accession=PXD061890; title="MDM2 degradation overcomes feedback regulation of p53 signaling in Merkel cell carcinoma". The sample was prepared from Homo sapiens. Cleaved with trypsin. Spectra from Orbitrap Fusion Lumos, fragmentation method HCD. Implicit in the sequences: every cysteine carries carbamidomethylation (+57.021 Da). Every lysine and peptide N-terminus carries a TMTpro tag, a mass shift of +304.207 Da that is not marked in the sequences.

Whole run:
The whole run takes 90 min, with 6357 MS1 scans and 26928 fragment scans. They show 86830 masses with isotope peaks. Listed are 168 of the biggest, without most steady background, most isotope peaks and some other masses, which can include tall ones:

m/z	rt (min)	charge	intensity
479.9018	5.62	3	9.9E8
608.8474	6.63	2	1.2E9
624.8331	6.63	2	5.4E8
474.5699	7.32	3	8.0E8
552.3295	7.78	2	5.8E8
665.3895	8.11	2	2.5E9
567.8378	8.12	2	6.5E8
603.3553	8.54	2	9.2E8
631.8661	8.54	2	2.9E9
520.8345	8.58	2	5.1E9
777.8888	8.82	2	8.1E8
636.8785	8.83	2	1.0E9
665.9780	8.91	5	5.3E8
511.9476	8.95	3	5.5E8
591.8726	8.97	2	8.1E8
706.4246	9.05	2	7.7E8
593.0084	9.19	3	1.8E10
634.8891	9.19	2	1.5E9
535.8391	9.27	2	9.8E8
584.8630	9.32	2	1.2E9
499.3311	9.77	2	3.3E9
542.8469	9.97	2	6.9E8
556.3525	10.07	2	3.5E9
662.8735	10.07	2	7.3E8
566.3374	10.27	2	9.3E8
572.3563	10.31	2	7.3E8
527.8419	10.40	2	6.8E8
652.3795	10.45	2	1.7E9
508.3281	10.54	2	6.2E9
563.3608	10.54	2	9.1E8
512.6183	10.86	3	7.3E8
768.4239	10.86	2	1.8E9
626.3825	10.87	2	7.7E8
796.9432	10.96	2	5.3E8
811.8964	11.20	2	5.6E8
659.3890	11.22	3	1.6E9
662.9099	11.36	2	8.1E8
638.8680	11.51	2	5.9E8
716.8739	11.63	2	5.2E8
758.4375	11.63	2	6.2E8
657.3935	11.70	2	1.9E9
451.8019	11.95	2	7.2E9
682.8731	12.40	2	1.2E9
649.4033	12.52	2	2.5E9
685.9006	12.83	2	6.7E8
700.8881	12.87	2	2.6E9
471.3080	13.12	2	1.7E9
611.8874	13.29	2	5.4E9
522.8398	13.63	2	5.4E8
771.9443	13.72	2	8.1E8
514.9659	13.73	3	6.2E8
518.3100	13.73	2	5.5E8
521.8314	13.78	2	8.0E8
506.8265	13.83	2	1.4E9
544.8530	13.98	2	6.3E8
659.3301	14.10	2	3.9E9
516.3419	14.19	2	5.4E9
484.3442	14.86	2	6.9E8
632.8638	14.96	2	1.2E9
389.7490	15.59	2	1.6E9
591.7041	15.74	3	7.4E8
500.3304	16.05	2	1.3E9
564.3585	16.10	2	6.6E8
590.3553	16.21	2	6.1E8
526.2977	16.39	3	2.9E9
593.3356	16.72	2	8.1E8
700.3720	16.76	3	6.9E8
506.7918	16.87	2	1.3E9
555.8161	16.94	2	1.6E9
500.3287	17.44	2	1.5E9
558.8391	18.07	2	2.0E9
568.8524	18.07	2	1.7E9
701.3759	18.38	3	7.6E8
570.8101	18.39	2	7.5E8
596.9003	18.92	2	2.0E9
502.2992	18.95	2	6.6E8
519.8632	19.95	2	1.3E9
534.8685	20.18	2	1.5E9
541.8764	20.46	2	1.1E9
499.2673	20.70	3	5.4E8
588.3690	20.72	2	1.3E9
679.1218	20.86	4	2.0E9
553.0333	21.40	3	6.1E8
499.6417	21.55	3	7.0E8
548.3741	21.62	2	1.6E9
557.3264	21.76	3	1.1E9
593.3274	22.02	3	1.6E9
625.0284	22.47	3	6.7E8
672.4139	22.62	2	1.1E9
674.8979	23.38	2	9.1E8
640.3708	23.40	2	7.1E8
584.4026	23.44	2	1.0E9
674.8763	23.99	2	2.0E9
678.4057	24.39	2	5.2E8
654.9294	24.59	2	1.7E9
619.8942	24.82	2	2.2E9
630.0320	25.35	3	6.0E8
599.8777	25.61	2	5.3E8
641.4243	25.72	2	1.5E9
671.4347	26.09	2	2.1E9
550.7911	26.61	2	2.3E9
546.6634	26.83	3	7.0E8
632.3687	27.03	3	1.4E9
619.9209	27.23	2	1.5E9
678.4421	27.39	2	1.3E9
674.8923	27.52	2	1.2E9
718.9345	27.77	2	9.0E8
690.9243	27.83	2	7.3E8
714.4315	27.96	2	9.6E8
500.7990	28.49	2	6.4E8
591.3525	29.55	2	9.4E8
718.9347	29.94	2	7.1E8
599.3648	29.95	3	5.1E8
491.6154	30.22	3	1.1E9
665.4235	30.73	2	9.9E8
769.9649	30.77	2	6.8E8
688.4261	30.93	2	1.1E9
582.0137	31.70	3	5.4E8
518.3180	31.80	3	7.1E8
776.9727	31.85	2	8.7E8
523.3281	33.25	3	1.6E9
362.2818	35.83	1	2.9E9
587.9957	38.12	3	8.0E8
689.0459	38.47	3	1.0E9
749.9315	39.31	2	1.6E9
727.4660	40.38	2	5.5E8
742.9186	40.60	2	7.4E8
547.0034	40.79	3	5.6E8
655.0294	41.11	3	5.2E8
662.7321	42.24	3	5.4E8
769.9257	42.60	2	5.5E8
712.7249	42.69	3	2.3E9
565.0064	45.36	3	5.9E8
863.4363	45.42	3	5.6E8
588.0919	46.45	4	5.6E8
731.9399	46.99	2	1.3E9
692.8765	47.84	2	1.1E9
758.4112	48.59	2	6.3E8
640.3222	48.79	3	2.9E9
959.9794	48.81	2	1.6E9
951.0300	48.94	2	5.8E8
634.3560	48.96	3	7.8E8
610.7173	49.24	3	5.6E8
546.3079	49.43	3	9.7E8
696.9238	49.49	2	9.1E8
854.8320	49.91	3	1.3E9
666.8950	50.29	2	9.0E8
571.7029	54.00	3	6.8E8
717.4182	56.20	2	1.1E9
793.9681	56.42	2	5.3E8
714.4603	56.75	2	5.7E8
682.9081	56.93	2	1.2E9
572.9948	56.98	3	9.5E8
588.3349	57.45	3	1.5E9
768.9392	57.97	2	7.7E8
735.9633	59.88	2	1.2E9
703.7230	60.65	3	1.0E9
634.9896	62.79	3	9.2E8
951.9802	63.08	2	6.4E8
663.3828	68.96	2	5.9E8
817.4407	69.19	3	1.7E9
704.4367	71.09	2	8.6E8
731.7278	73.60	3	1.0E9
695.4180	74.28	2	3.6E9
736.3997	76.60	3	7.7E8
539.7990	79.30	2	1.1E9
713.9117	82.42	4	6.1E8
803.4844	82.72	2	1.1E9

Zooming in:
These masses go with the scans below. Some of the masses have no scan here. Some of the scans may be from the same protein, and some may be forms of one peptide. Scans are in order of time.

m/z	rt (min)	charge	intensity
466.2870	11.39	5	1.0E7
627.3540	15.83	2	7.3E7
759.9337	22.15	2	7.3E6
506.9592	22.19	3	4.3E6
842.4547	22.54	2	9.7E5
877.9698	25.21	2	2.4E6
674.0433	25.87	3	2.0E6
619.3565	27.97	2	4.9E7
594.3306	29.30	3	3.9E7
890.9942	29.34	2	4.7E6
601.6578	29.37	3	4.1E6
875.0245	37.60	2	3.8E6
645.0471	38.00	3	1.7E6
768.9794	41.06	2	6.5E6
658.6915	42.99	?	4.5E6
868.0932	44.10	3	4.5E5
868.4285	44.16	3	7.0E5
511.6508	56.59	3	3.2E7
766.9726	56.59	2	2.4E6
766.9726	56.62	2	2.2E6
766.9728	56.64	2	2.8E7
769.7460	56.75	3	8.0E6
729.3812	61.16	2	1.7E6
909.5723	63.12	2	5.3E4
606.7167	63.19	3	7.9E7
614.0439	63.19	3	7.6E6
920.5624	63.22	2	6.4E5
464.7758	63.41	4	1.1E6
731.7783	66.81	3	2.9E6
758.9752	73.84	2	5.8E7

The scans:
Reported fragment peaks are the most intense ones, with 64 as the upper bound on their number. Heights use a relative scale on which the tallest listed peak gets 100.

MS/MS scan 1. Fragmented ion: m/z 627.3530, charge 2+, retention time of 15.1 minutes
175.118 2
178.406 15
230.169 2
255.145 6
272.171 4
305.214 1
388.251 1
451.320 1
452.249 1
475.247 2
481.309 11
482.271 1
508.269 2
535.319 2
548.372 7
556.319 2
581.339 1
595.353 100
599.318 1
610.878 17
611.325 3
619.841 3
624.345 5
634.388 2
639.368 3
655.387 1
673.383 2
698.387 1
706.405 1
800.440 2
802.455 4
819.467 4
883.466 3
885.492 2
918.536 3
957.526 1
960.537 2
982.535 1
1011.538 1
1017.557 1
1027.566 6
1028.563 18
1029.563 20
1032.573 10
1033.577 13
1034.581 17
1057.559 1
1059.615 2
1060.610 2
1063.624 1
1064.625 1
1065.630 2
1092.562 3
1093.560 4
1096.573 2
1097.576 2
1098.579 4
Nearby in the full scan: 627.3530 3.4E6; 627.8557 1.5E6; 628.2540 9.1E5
Peptide call: M(+15.99)FVGQVPR
Assignment confidence: 90%
Fragment matches:
175.118: y1 +R
272.171: y2 +P
556.319: y5 +GQV
655.387: y6 +V
802.455: y7 +F
452.249: b1 +M(+15.99)
599.318: b2 +F
698.387: b3 +V
883.466: b5 +GQ
982.535: b6 +V
255.145: y2-NH3
482.271: y4-NH3
535.319: b2-CH4SO
634.388: b3-CH4SO
819.467: b5-CH4SO
918.536: b6-CH4SO
595.353: precursor-CH4SO²⁺
305.214: cleaved tag

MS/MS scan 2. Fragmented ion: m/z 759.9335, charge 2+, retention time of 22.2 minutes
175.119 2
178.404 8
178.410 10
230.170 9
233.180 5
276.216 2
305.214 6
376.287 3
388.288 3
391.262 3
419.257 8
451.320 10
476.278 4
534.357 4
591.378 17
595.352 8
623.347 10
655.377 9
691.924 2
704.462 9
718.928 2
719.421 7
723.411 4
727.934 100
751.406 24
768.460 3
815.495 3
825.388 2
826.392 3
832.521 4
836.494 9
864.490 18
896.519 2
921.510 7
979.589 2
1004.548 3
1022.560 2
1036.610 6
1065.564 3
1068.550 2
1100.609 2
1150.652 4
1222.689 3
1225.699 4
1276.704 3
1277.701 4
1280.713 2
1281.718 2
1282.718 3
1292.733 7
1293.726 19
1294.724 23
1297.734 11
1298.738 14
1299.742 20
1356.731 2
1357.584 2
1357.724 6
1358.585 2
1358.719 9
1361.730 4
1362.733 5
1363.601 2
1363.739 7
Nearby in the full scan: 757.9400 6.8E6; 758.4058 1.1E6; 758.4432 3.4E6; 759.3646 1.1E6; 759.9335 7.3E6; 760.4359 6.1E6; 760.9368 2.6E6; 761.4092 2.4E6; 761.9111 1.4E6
Peptide call: NGFQIGM(+15.99)K
Assignment confidence: 99%
Fragment matches:
451.320: y1 +K
655.377: y3 +GM(+15.99)
768.460: y4 +I
896.519: y5 +Q
1100.609: y7 +GF
419.257: b1 +N
476.278: b2 +G
623.347: b3 +F
751.406: b4 +Q
864.490: b5 +I
921.510: b6 +G
1068.550: b7 +M(+15.99)
534.357: y2-CH4SO
591.378: y3-CH4SO
704.462: y4-CH4SO
832.521: y5-CH4SO
979.589: y6-CH4SO
1036.610: y7-CH4SO
1004.548: b7-CH4SO
391.262: a1
595.352: a3
723.411: a4
836.494: a5
727.934: precursor-CH4SO²⁺
305.214: cleaved tag

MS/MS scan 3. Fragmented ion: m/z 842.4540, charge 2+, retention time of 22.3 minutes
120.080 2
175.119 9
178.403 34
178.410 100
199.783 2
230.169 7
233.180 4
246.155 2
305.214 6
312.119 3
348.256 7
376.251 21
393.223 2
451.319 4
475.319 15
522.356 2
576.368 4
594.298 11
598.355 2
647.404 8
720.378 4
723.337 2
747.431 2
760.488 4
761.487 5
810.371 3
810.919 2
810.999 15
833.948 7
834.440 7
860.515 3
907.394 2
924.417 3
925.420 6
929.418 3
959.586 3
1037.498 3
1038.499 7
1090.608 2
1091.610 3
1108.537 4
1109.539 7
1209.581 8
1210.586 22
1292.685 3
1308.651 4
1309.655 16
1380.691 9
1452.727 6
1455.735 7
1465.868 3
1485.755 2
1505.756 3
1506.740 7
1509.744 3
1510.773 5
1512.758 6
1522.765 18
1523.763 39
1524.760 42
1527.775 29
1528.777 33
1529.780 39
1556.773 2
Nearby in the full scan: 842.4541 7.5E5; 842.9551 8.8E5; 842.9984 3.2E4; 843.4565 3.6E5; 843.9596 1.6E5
Peptide call: AVTALNSESNFAR
Assignment confidence: 99%
Fragment matches:
175.119: y1 +R
246.155: y2 +A
393.223: y3 +F
594.298: y5 +SN
723.337: y6 +E
810.371: y7 +S
924.417: y8 +N
1037.498: y9 +L
1108.537: y10 +A
1209.581: y11 +T
1308.651: y12 +V
376.251: b1 +A
475.319: b2 +V
576.368: b3 +T
647.404: b4 +A
760.488: b5 +L
1090.608: b8 +NSE
907.394: y8-NH3
348.256: a1
120.080: F immonium
305.214: cleaved tag

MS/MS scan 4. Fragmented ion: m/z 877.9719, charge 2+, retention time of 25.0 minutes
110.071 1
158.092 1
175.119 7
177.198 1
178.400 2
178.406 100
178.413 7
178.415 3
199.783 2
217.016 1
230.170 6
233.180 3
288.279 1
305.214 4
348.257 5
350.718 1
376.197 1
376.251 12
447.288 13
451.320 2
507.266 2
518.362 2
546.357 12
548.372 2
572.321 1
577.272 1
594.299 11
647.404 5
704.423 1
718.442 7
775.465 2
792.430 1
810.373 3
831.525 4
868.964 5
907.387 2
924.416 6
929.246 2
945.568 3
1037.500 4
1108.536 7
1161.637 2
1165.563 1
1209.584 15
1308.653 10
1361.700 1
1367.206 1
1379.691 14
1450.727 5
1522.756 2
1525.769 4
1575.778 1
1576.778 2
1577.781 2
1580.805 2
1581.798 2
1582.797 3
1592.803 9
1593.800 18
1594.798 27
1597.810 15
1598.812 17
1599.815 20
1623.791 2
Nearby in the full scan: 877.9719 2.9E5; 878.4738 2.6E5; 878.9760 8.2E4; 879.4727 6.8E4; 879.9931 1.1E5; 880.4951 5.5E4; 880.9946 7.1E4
Against scan 3, the neutral mass is about 71.04 Da heavier. Shared peaks include scan 3's y1, y5, y7, y8, y9, y10, y11 and y12. Moved by the same mass: that scan's b2 to 546.357 (b3 here), b3 to 647.404 (b4 here), b4 to 718.442 (b5 here), b5 to 831.525 (b6 here), b8 to 1161.637 (b9 here).
Peptide call: AAVTALNSESNFAR
Assignment confidence: 99%
Fragment matches:
175.119: y1 +R
507.266: y4 +NFA
594.299: y5 +S
810.373: y7 +SE
924.416: y8 +N
1037.500: y9 +L
1108.536: y10 +A
1209.584: y11 +T
1308.653: y12 +V
1379.691: y13 +A
376.251: b1 +A
447.288: b2 +A
546.357: b3 +V
647.404: b4 +T
718.442: b5 +A
831.525: b6 +L
945.568: b7 +N
1161.637: b9 +SE
158.092: y1-NH3
376.197: y3-NH3
577.272: y5-NH3
907.387: y8-NH3
348.257: a1
518.362: a3
868.964: precursor-H2O²⁺
305.214: cleaved tag

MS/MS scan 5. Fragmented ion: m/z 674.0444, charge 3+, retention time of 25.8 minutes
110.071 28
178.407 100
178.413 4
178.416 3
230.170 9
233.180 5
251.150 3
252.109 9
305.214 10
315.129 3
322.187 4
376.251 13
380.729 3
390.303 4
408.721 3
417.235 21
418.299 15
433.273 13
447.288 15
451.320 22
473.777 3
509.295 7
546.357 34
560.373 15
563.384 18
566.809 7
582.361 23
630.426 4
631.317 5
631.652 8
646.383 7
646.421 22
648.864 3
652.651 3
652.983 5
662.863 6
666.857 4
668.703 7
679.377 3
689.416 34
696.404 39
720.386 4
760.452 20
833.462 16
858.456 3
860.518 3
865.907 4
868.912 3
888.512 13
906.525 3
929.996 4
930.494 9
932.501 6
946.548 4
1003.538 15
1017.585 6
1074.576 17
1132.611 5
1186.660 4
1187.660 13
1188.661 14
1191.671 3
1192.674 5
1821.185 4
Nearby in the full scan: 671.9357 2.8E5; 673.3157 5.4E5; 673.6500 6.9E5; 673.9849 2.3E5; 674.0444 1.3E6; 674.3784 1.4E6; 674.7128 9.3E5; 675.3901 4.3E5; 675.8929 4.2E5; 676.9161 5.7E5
Peptide call: AALEAQN(+0.98)ALHNMK
Assignment confidence: 99%
Fragment matches:
451.320: y1 +K
582.361: y2 +M
696.404: y3 +N
833.462: y4 +H
417.235: y4²⁺
946.548: y5 +L
473.777: y5²⁺
1017.585: y6 +A
509.295: y6²⁺
1132.611: y7 +N(+0.98)
566.809: y7²⁺
376.251: b1 +A
447.288: b2 +A
560.373: b3 +L
689.416: b4 +E
760.452: b5 +A
888.512: b6 +Q
1003.538: b7 +N(+0.98)
1074.576: b8 +A
1187.660: b9 +L
662.863: b10²⁺ +H
679.377: y3-NH3
408.721: y4-NH3²⁺
860.518: a6
251.150: int LH
252.109: int HN
315.129: int AQN(+0.98)
322.187: int ALH
110.071: H immonium
305.214: cleaved tag
1188.661: b9 isotope

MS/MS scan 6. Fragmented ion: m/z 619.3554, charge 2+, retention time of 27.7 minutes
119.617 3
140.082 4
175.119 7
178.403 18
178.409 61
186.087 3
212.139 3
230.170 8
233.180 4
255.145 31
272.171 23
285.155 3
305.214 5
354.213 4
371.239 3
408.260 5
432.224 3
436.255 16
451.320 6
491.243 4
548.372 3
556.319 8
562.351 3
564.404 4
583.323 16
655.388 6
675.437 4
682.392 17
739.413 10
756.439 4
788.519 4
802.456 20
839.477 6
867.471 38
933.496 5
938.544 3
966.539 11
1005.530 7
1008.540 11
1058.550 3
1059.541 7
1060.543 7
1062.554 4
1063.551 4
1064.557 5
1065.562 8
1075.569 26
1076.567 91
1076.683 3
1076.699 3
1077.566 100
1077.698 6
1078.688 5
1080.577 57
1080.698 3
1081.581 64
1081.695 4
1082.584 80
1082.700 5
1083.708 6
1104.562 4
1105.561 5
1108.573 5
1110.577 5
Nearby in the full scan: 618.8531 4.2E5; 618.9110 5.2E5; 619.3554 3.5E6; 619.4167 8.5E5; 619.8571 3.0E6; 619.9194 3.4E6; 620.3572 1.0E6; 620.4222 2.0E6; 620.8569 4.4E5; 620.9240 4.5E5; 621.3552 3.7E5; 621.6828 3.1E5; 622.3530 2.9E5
Relative to scan 1, this peptide measures about 16.00 Da lighter. Shared peaks include scan 1's y1, y2, y5, y6 and y7. Moved by the same mass: scan 1's b1 to 436.255, b2 to 583.323, b3 to 682.392, b5 to 867.471, b6 to 966.539.
Peptide call: MFVGQVPR
Assignment confidence: 99%
Fragment matches:
175.119: y1 +R
272.171: y2 +P
371.239: y3 +V
556.319: y5 +GQ
655.388: y6 +V
802.456: y7 +F
436.255: b1 +M
583.323: b2 +F
682.392: b3 +V
739.413: b4 +G
867.471: b5 +Q
966.539: b6 +V
255.145: y2-NH3
354.213: y3-NH3
408.260: a1
839.477: a5
938.544: a6
285.155: int VGQ
432.224: int FVGQ
305.214: cleaved tag

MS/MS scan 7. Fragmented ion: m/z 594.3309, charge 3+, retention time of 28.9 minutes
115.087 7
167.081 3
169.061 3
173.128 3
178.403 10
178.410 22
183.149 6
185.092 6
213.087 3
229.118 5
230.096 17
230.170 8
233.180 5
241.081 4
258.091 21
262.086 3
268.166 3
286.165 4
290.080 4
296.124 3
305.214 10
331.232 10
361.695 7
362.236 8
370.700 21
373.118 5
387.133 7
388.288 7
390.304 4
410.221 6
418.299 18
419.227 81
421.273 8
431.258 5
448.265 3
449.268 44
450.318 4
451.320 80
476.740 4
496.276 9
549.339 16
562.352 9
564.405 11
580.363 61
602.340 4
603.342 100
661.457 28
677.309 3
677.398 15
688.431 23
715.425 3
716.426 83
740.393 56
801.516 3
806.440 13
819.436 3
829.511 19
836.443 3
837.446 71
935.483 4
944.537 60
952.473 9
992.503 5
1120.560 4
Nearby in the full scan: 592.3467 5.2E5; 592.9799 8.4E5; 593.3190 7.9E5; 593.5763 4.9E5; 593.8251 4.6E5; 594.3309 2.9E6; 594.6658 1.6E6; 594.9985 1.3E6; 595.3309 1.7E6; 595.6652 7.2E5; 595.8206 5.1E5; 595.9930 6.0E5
Peptide call: GSPGLLDPCEK
Assignment confidence: 99%
Fragment matches:
451.320: y1 +K
580.363: y2 +E
740.393: y3 +C
370.700: y3²⁺
837.446: y4 +P
419.227: y4²⁺
952.473: y5 +D
476.740: y5²⁺
362.236: b1 +G
449.268: b2 +S
603.342: b4 +PG
716.426: b5 +L
829.511: b6 +L
944.537: b7 +D
562.352: y2-H2O
361.695: y3-H2O²⁺
819.436: y4-H2O
410.221: y4-H2O²⁺
431.258: b2-H2O
421.273: a2
688.431: a5
801.516: a6
167.081: int SP-H2O
185.092: int SP
213.087: int DP
229.118: int LD
230.096: int PC-CO
258.091: int PC
262.086: int CE-CO
268.166: int PGL
290.080: int CE
373.118: int DPC
387.133: int PCE
496.276: int PGLLD
305.214: cleaved tag
Probable co-eluting peptide: IMQEEGQPLK (3+, m/z 594.34): b2 549.339, y2 564.405, y3 661.457, b3 677.398, b4 806.440, b5 935.483, b6 992.503, b7 1120.560

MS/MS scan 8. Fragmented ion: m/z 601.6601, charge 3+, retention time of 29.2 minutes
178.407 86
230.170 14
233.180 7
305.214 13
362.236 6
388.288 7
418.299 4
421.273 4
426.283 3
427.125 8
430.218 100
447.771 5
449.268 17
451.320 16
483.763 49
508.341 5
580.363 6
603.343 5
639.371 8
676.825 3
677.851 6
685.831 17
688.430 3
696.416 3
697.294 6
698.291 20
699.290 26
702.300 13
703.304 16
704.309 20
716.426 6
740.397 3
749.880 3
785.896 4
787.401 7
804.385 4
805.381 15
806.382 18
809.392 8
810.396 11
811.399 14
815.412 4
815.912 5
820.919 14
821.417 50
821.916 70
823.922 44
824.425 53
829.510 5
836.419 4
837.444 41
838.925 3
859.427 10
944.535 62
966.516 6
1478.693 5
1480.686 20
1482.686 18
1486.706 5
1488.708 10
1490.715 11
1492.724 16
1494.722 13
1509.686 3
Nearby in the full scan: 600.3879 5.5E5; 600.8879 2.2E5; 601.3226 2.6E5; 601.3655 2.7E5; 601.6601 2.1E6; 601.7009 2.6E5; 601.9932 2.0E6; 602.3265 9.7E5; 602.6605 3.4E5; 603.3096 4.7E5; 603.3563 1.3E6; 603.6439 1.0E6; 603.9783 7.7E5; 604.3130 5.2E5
Peptide call: GSPGLLDPCEK plus a sodium ion in place of a proton (+21.982 Da), site not determined
Assignment confidence: 40%
Fragment matches:
451.320: y1 +K
580.363: y2 +E
740.397: y3 +C
837.444: y4 +P
677.851: y9²⁺
362.236: b1 +G
449.268: b2 +S
603.343: b4 +PG
716.426: b5 +L
829.510: b6 +L
966.516: b7 +D(+21.98)
421.273: a2
688.430: a5
305.214: cleaved tag

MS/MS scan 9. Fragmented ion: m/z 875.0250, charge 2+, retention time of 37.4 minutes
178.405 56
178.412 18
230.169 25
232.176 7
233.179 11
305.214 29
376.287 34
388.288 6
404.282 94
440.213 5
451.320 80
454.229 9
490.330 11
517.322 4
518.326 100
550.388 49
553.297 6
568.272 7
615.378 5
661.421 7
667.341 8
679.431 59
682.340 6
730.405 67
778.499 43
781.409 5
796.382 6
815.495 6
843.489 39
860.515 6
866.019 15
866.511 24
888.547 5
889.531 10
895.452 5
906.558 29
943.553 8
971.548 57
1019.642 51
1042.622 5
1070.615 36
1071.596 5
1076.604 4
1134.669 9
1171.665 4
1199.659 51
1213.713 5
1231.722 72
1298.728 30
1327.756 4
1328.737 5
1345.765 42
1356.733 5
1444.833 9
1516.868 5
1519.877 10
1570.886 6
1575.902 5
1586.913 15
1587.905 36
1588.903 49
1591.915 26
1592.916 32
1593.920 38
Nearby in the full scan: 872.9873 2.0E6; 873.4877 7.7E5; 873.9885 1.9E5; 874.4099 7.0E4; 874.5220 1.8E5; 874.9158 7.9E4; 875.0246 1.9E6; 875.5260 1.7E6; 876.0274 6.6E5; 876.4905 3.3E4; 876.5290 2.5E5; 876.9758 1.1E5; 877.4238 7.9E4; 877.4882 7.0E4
Peptide call: VNPDLQVEVK
Assignment confidence: 99%
Fragment matches:
451.320: y1 +K
550.388: y2 +V
679.431: y3 +E
778.499: y4 +V
906.558: y5 +Q
1019.642: y6 +L
1134.669: y7 +D
1231.722: y8 +P
1345.765: y9 +N
404.282: b1 +V
518.326: b2 +N
615.378: b3 +P
730.405: b4 +D
843.489: b5 +L
971.548: b6 +Q
1070.615: b7 +V
1199.659: b8 +E
1298.728: b9 +V
661.421: y3-H2O
888.547: y5-H2O
889.531: y5-NH3
1213.713: y8-H2O
1327.756: y9-H2O
1328.737: y9-NH3
376.287: a1
490.330: a2
815.495: a5
943.553: a6
1042.622: a7
1171.665: a8
866.019: precursor-H2O²⁺
866.511: precursor-NH3²⁺
440.213: int NPDL
454.229: int PDLQ
553.297: int PDLQV
682.340: int PDLQVE
305.214: cleaved tag

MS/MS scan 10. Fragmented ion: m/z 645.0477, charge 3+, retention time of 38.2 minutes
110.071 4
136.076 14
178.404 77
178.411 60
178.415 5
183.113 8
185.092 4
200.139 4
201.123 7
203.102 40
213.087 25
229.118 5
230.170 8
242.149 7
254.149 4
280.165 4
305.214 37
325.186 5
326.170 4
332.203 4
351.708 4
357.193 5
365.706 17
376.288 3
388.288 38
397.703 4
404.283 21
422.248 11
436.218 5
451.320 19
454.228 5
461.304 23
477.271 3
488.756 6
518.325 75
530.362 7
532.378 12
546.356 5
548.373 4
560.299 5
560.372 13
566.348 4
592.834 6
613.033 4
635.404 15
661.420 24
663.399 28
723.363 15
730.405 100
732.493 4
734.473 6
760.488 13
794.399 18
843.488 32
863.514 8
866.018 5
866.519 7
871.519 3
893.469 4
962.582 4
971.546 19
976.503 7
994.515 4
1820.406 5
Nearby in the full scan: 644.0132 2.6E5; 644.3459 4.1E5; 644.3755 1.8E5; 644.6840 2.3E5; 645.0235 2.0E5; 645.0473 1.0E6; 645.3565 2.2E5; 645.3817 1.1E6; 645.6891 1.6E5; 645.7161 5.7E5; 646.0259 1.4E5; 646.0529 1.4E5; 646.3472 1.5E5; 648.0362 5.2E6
Compared with scan 9, this peptide measures about 184.09 Da heavier. The peaks in common include scan 9's b1, b2, b4, b5 and b6. Moved by the same mass: scan 9's y1 to 635.404 (y3 here), y2 to 734.473 (y4 here), y3 to 863.514 (y5 here), y4 to 962.582 (y6 here).
Peptide call: VNPDLQVEVKPS
Assignment confidence: 99%
Fragment matches:
203.102: y2 +PS
635.404: y3 +K
734.473: y4 +V
863.514: y5 +E
962.582: y6 +V
404.283: b1 +V
518.325: b2 +N
730.405: b4 +PD
843.488: b5 +L
971.546: b6 +Q
866.018: b10²⁺
185.092: y2-H2O
376.288: a1
326.170: int PDL
454.228: int PDLQ
661.420: int EVK
760.488: int VEVK
305.214: cleaved tag
866.519: b10²⁺ isotope

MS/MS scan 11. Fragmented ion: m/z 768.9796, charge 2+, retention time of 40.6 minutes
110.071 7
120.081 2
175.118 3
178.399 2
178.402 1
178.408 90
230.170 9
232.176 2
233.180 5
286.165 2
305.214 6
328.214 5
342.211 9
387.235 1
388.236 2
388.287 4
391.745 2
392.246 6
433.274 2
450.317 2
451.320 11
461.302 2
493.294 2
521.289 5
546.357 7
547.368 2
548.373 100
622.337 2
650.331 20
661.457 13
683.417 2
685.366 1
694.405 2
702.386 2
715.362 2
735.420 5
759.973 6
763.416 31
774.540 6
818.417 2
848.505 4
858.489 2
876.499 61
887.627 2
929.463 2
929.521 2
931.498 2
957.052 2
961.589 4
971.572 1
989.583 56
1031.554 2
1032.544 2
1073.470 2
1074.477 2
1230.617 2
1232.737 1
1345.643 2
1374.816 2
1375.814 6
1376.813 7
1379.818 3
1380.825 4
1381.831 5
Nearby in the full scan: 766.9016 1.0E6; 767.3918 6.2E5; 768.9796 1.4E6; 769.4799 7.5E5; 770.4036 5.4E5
Peptide call: SEEILIPK
Assignment confidence: 99%
Fragment matches:
451.320: y1 +K
548.373: y2 +P
661.457: y3 +I
774.540: y4 +L
887.627: y5 +I
392.246: b1 +S
521.289: b2 +E
650.331: b3 +E
763.416: b4 +I
876.499: b5 +L
989.583: b6 +I
858.489: b5-H2O
971.572: b6-H2O
493.294: a2
622.337: a3
735.420: a4
848.505: a5
961.589: a6
759.973: precursor-H2O²⁺
305.214: cleaved tag

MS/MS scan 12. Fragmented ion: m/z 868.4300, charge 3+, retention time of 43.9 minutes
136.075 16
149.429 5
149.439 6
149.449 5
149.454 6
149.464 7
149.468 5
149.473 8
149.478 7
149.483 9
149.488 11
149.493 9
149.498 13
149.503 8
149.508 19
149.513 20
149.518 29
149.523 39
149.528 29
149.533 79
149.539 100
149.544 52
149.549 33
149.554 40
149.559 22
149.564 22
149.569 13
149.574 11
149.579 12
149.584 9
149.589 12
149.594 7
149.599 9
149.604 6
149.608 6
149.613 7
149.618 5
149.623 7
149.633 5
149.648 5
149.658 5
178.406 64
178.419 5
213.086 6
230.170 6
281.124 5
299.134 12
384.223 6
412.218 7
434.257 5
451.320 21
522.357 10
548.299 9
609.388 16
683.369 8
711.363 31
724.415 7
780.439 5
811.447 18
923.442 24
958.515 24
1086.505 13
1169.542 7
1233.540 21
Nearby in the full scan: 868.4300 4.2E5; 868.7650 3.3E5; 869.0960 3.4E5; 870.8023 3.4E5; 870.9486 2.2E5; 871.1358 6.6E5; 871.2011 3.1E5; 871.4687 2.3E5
Peptide call: ENYPDYM(+15.99)PSNIFSDSAK at M+1
Assignment confidence: 98%
Fragment matches:
451.320: y1 +K
522.357: y2 +A
609.388: y3 +S
724.415: y4 +D
811.447: y5 +S
958.515: y6 +F
434.257: b1 +E
548.299: b2 +N
711.363: b3 +Y
923.442: b5 +PD
1086.505: b6 +Y
1233.540: b7 +M(+15.99)
1169.542: b7-CH4SO
683.369: a3
281.124: int PSN-H2O
299.134: int PSN
412.218: int PSNI
136.075: Y immonium

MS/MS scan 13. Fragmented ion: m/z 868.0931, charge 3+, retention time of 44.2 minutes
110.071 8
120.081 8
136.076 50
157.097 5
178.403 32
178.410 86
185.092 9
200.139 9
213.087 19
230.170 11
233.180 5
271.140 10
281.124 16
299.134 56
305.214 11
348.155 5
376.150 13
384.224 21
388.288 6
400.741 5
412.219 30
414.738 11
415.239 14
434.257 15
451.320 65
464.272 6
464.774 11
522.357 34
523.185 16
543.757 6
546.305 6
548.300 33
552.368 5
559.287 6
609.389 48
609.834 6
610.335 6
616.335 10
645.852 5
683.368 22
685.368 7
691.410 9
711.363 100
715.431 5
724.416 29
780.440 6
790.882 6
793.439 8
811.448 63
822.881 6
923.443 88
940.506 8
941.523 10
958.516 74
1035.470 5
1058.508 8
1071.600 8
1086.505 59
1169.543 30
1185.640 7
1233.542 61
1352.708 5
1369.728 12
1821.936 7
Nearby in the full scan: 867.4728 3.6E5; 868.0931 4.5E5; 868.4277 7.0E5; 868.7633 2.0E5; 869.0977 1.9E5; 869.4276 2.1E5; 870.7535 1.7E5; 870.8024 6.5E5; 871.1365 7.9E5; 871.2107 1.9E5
Peptide call: ENYPDYM(+15.99)PSNIFSDSAK
Assignment confidence: 99%
Fragment matches:
451.320: y1 +K
522.357: y2 +A
609.389: y3 +S
724.416: y4 +D
811.448: y5 +S
958.516: y6 +F
1071.600: y7 +I
1185.640: y8 +N
1369.728: y10 +PS
685.368: y10²⁺
434.257: b1 +E
548.300: b2 +N
711.363: b3 +Y
923.443: b5 +PD
1086.505: b6 +Y
1233.542: b7 +M(+15.99)
793.439: y5-H2O
940.506: y6-H2O
1352.708: y10-NH3
1169.543: b7-CH4SO
683.368: a3
1058.508: a6
157.097: int PS-CO
185.092: int PS
213.087: int PD
281.124: int PSN-H2O
299.134: int PSN
376.150: int YPD
412.219: int PSNI
523.185: int PDYM(+15.99)
559.287: int PSNIF
120.081: F immonium
136.076: Y immonium
305.214: cleaved tag

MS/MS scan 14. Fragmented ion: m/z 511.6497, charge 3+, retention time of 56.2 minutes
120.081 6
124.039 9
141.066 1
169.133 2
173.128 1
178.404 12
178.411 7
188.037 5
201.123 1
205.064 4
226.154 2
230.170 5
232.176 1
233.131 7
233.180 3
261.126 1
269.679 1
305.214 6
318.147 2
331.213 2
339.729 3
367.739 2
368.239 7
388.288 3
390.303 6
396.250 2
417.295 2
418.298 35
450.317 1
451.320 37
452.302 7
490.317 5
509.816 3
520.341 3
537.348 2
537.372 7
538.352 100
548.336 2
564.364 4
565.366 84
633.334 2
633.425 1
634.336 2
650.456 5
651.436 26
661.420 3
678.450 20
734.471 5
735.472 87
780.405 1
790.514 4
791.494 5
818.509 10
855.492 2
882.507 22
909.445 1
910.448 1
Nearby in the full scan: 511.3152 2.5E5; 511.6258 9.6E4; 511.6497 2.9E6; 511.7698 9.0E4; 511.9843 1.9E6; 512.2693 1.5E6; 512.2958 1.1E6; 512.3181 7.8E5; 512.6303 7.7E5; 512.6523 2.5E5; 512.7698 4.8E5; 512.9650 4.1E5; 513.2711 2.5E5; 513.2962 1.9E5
Peptide call: LFIGM(+15.99)ISK
Assignment confidence: 99%
Fragment matches:
451.320: y1 +K
538.352: y2 +S
269.679: y2²⁺
651.436: y3 +I
855.492: y5 +GM(+15.99)
418.298: b1 +L
565.366: b2 +F
678.450: b3 +I
735.472: b4 +G
882.507: b5 +M(+15.99)
520.341: y2-H2O
633.425: y3-H2O
734.471: y4-CH4SO
791.494: y5-CH4SO
818.509: b5-CH4SO
390.303: a1
537.372: a2
650.456: a3
490.317: precursor-CH4SO³⁺
173.128: int IS-CO
201.123: int IS
205.064: int GM(+15.99)
233.131: int M(+15.99)I-CO
261.126: int M(+15.99)I
318.147: int IGM(+15.99)
120.081: F immonium
305.214: cleaved tag

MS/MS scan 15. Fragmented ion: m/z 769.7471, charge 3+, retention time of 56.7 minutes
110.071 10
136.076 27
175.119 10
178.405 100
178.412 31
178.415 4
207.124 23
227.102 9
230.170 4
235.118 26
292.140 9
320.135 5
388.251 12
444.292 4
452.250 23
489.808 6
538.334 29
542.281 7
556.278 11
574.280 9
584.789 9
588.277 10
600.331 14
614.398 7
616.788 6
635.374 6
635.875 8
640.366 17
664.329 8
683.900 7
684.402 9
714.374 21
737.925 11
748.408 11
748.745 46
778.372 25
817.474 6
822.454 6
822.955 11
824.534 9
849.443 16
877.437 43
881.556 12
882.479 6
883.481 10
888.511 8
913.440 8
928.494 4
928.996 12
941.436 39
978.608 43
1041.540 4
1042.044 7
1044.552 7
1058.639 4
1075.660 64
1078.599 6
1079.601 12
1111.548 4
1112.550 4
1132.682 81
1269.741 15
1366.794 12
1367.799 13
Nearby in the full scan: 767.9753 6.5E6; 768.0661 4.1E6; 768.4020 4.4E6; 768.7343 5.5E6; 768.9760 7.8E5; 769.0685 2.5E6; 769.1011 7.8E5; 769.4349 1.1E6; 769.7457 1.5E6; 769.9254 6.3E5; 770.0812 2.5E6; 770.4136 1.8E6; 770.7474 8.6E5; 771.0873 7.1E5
Peptide call: M(+15.99)PDGGYPHGPPGPLGLLGVR
Assignment confidence: 99%
Fragment matches:
175.119: y1 +R
444.292: y4 +LGV
614.398: y6 +GL
824.534: y8 +PL
881.556: y9 +G
978.608: y10 +P
489.808: y10²⁺
1075.660: y11 +P
538.334: y11²⁺
1132.682: y12 +G
1269.741: y13 +H
635.374: y13²⁺
1366.794: y14 +P
683.900: y14²⁺
822.454: y17²⁺ +GGY
928.494: y19²⁺ +PD
452.250: b1 +M(+15.99)
664.329: b3 +PD
778.372: b5 +GG
941.436: b6 +Y
588.277: b8²⁺ +PH
616.788: b9²⁺ +G
1058.639: y11-NH3
600.331: b3-CH4SO
714.374: b5-CH4SO
877.437: b6-CH4SO
1111.548: b8-CH4SO
913.440: a6
748.408: precursor-CH4SO³⁺
207.124: int PH-CO
235.118: int PH
292.140: int PHG
110.071: H immonium
136.076: Y immonium
635.875: y13²⁺ isotope
684.402: y14²⁺ isotope
822.955: y17²⁺ isotope
1112.550: b8-CH4SO isotope
1367.799: y14 isotope

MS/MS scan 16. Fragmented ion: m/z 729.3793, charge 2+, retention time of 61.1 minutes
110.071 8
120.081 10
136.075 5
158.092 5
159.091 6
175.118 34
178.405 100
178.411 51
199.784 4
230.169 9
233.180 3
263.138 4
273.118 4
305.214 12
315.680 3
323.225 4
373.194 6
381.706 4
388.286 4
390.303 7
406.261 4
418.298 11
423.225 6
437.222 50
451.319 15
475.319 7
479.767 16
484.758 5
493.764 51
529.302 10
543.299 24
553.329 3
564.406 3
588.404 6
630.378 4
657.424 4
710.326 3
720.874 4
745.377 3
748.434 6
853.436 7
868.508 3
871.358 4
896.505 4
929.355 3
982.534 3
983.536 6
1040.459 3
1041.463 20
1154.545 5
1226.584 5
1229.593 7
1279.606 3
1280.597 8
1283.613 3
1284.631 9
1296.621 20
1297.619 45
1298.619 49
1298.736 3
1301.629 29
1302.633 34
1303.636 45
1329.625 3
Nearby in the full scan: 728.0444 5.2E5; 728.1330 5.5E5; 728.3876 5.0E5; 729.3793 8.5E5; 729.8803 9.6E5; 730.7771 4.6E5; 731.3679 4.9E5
Peptide call: LGLCFSWDR
Assignment confidence: 90%
Fragment matches:
175.118: y1 +R
710.326: y5
1040.459: y8 +GLC
418.298: b1 +L
475.319: b2 +G
588.404: b3 +L
748.434: b4 +C
982.534: b6 +FS
158.092: y1-NH3
273.118: y2-NH3
390.303: a1
120.081: F immonium
159.091: W immonium
305.214: cleaved tag

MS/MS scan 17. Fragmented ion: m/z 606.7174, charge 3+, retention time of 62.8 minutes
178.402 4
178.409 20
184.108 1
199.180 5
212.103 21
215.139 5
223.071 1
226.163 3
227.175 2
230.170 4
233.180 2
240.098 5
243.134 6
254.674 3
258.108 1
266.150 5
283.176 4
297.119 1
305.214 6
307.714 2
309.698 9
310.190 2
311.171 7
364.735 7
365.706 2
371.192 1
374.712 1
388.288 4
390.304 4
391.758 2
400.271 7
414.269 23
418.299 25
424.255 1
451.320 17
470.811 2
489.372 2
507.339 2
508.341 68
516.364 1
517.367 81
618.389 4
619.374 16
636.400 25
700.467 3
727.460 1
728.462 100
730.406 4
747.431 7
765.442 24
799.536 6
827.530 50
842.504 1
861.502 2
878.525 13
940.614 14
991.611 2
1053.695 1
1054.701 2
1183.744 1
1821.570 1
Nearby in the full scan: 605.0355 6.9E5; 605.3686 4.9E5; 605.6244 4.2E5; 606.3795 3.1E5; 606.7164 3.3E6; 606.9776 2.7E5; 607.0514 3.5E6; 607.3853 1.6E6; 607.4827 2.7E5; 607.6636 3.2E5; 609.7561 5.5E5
Peptide call: IVPNVLLEQGK
Assignment confidence: 99%
Fragment matches:
451.320: y1 +K
226.163: y1²⁺
508.341: y2 +G
254.674: y2²⁺
636.400: y3 +Q
765.442: y4 +E
878.525: y5 +L
991.611: y6 +L
418.299: b1 +I
517.367: b2 +V
728.462: b4 +PN
827.530: b5 +V
940.614: b6 +L
1053.695: b7 +L
618.389: y3-H2O
619.374: y3-NH3
310.190: y3-NH3²⁺
747.431: y4-H2O
374.712: y4-NH3²⁺
861.502: y5-NH3
390.304: a1
489.372: a2
700.467: a4
799.536: a5
184.108: int PN-CO
199.180: int LL-CO
212.103: int PN
215.139: int LE-CO
227.175: int LL
240.098: int EQ-H2O
243.134: int LE
258.108: int EQ
311.171: int VPN
371.192: int LEQ
424.255: int PNVL
305.214: cleaved tag

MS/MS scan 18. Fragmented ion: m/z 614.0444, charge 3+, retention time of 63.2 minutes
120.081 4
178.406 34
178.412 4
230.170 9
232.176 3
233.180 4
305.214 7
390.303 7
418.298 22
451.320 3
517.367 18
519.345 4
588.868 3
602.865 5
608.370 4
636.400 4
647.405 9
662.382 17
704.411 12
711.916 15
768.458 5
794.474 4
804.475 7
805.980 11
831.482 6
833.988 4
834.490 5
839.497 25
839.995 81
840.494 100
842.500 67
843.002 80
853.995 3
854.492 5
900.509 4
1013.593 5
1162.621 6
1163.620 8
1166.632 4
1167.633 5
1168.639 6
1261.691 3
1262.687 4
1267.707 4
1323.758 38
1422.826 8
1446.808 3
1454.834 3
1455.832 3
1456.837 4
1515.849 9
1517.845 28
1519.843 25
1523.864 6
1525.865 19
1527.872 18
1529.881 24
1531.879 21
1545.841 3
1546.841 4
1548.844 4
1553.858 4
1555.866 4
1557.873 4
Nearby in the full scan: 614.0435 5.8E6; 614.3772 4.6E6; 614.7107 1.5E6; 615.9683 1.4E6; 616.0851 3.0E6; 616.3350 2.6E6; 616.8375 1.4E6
Compared with scan 17, this peptide measures about 21.98 Da heavier. Shared peaks include that scan's b1, b2, y1 and y3. Shifted by that mass: that scan's y5 to 900.509, y6 to 1013.593.
Peptide call: IVPNVLLEQGK + a sodium ion in place of a proton (+21.982 Da) (site open)
Assignment confidence: 90%
Fragment matches:
451.320: y1 +K
636.400: y3 +QG
900.509: y5 +LE(+21.98)
1013.593: y6 +L
1323.758: y9 +PNV
662.382: y9²⁺
1422.826: y10 +V
711.916: y10²⁺
418.298: b1 +I
517.367: b2 +V
390.303: a1
608.370: precursor-NH3³⁺
305.214: cleaved tag

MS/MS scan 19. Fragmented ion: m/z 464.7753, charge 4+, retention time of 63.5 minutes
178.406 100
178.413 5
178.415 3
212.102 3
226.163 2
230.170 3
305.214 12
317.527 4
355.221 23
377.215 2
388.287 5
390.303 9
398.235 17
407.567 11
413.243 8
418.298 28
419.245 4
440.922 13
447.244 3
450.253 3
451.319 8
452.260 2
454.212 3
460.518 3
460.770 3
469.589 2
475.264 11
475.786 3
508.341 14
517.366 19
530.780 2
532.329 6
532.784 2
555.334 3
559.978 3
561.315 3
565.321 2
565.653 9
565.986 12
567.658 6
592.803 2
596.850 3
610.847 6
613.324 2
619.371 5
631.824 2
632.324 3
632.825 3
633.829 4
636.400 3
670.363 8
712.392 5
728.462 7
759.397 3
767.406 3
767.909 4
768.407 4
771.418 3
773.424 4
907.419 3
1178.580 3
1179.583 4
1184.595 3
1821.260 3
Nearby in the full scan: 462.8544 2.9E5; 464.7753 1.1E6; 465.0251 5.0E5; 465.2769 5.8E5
Compared with scan 17, the neutral mass is about 37.94 Da heavier. Shared peaks include scan 17's b1, b2, b4, y1, y1²⁺, y2 and y3.
Peptide call: IVPNVLLEQGK with a calcium ion in place of two protons (+37.947 Da); the site is not settled
Assignment confidence: 90%
Fragment matches:
451.319: y1 +K
226.163: y1²⁺
508.341: y2 +G
636.400: y3 +Q
670.363: y9²⁺
418.298: b1 +I
517.366: b2 +V
728.462: b4 +PN
619.371: y3-NH3
613.324: y8-NH3²⁺
390.303: a1
460.518: precursor-NH3⁴⁺
305.214: cleaved tag
460.770: precursor-NH3⁴⁺ isotope

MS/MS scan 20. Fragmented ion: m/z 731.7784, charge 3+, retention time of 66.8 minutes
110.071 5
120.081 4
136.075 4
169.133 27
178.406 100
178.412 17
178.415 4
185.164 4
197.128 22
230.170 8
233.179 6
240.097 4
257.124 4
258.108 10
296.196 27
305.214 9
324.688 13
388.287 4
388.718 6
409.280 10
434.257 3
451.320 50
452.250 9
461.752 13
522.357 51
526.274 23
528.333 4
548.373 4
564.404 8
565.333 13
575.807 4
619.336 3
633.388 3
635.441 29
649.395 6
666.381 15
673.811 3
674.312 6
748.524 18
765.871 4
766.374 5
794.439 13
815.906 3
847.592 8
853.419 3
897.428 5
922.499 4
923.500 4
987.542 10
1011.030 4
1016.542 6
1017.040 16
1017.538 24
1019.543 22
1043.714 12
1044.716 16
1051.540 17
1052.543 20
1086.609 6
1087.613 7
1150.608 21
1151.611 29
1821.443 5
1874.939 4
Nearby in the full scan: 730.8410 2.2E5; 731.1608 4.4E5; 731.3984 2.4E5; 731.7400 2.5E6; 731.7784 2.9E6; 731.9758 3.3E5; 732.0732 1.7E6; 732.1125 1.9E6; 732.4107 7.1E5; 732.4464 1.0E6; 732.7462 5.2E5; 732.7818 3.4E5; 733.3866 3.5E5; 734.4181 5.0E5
Peptide call: M(+15.99)LTQQEVPVVILAK
Assignment confidence: 99%
Fragment matches:
451.320: y1 +K
522.357: y2 +A
635.441: y3 +L
748.524: y4 +I
847.592: y5 +V
1043.714: y7 +PV
452.250: b1 +M(+15.99)
565.333: b2 +L
666.381: b3 +T
794.439: b4 +Q
922.499: b5 +Q
1051.540: b6 +E
1150.608: b7 +V
987.542: b6-CH4SO
1086.609: b7-CH4SO
296.196: int VPV
409.280: int PVVI
305.214: cleaved tag
923.500: b5 isotope
1052.543: b6 isotope
1087.613: b7-CH4SO isotope
1151.611: b7 isotope

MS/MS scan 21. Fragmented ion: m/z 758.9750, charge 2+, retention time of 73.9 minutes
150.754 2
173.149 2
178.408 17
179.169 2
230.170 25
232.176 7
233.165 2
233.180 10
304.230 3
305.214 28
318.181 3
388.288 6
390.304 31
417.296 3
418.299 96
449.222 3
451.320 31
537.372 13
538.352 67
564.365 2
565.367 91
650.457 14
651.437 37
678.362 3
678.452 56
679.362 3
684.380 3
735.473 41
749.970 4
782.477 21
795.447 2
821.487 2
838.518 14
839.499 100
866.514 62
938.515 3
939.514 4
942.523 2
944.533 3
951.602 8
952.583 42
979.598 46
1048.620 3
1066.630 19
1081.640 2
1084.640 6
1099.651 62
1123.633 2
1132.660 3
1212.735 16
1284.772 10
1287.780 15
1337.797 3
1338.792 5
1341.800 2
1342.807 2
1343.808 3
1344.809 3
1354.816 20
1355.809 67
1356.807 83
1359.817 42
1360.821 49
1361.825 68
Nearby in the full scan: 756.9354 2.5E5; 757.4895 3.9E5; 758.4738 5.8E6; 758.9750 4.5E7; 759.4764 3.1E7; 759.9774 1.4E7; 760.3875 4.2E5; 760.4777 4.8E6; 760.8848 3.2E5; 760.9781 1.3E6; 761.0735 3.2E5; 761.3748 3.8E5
Compared with scan 14, this peptide measures about 15.99 Da lighter. Recurring here: that scan's b1, b2, b3, b4, y1, y2 and y3. Moved by the same mass: that scan's b5 to 866.514, y5 to 839.499.
Peptide call: LFIGMISK
Assignment confidence: 99%
Fragment matches:
451.320: y1 +K
538.352: y2 +S
651.437: y3 +I
782.477: y4 +M
839.499: y5 +G
952.583: y6 +I
1099.651: y7 +F
418.299: b1 +L
565.367: b2 +F
678.452: b3 +I
735.473: b4 +G
866.514: b5 +M
979.598: b6 +I
1066.630: b7 +S
821.487: y5-H2O
1081.640: y7-H2O
1048.620: b7-H2O
390.304: a1
537.372: a2
650.457: a3
838.518: a5
951.602: a6
749.970: precursor-H2O²⁺
318.181: int FIG
449.222: int FIGM
305.214: cleaved tag

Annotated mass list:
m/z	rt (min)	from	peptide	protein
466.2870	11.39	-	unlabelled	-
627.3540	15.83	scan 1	M(+15.99)FVGQVPR	CELF1
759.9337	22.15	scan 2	NGFQIGM(+15.99)K	CELF1 (or a close relative)
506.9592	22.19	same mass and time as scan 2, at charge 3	NGFQIGM(+15.99)K	CELF1 (or a close relative)
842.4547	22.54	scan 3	AVTALNSESNFAR	CS
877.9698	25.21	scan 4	AAVTALNSESNFAR	CS
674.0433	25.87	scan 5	AALEAQN(+0.98)ALHNMK	CELF1
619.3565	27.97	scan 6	MFVGQVPR	CELF1
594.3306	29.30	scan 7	GSPGLLDPCEK	ZFR
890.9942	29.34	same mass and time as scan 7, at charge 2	GSPGLLDPCEK	ZFR
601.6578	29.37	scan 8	GSPGLLDPCEK, carrying a sodium ion in place of a proton (+21.982 Da) at an undetermined site (only a guess)	ZFR, if the peptide is right
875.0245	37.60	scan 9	VNPDLQVEVK	ZFR
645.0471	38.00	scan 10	VNPDLQVEVKPS	ZFR
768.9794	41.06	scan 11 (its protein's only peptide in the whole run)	SEEILIPK	ZC3H7A (rests on one peptide)
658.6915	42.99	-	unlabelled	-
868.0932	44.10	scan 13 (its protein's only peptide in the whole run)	ENYPDYM(+15.99)PSNIFSDSAK	VPS13D (rests on one peptide)
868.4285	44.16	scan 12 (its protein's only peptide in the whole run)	ENYPDYM(+15.99)PSNIFSDSAK at M+1	VPS13D (rests on one peptide)
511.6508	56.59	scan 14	LFIGM(+15.99)ISK	CELF1
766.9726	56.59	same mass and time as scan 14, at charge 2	LFIGM(+15.99)ISK	CELF1
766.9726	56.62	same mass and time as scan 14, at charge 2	LFIGM(+15.99)ISK	CELF1
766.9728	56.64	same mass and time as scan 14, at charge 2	LFIGM(+15.99)ISK	CELF1
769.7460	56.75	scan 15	M(+15.99)PDGGYPHGPPGPLGLLGVR	ZFR
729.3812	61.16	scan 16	LGLCFSWDR	LARS2
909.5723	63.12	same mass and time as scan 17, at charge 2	IVPNVLLEQGK	CS
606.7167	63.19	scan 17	IVPNVLLEQGK	CS
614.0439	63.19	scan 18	IVPNVLLEQGK with a sodium ion in place of a proton (+21.982 Da); the site is not settled	CS
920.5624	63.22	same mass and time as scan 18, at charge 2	IVPNVLLEQGK with a sodium ion in place of a proton (+21.982 Da); the site is not settled	CS
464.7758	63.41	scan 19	IVPNVLLEQGK and a calcium ion in place of two protons (+37.947 Da), position not fixed by the fragments	CS
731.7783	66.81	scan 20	M(+15.99)LTQQEVPVVILAK	LARS2
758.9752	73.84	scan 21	LFIGMISK	CELF1

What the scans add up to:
- Scans 1, 2, 5, 6, 14 and 21: 4 peptides of CUGBP Elav-like family member 1 (CELF1, Q92879). These scans cover residues 18-25, 71-83, 110-117 and 463-470 of its 486 residues. 1 of the peptides could also come from a close relative.
- Scans 3, 4, 17, 18 and 19: 3 peptides of Citrate synthase, mitochondrial (CS, O75390). These scans cover residues 170-183 and 383-393 of its 466 residues.
- Scans 7, 9, 10 and 15: 4 peptides of Zinc finger RNA-binding protein (ZFR, Q96KR1). These scans cover residues 614-625, 684-703 and 983-993 of its 1074 residues. Scan 8 may belong here too.
- Scans 16 and 20: 2 peptides of Leucine--tRNA ligase, mitochondrial (LARS2, Q15031). These scans cover residues 164-172 and 350-363 of its 903 residues.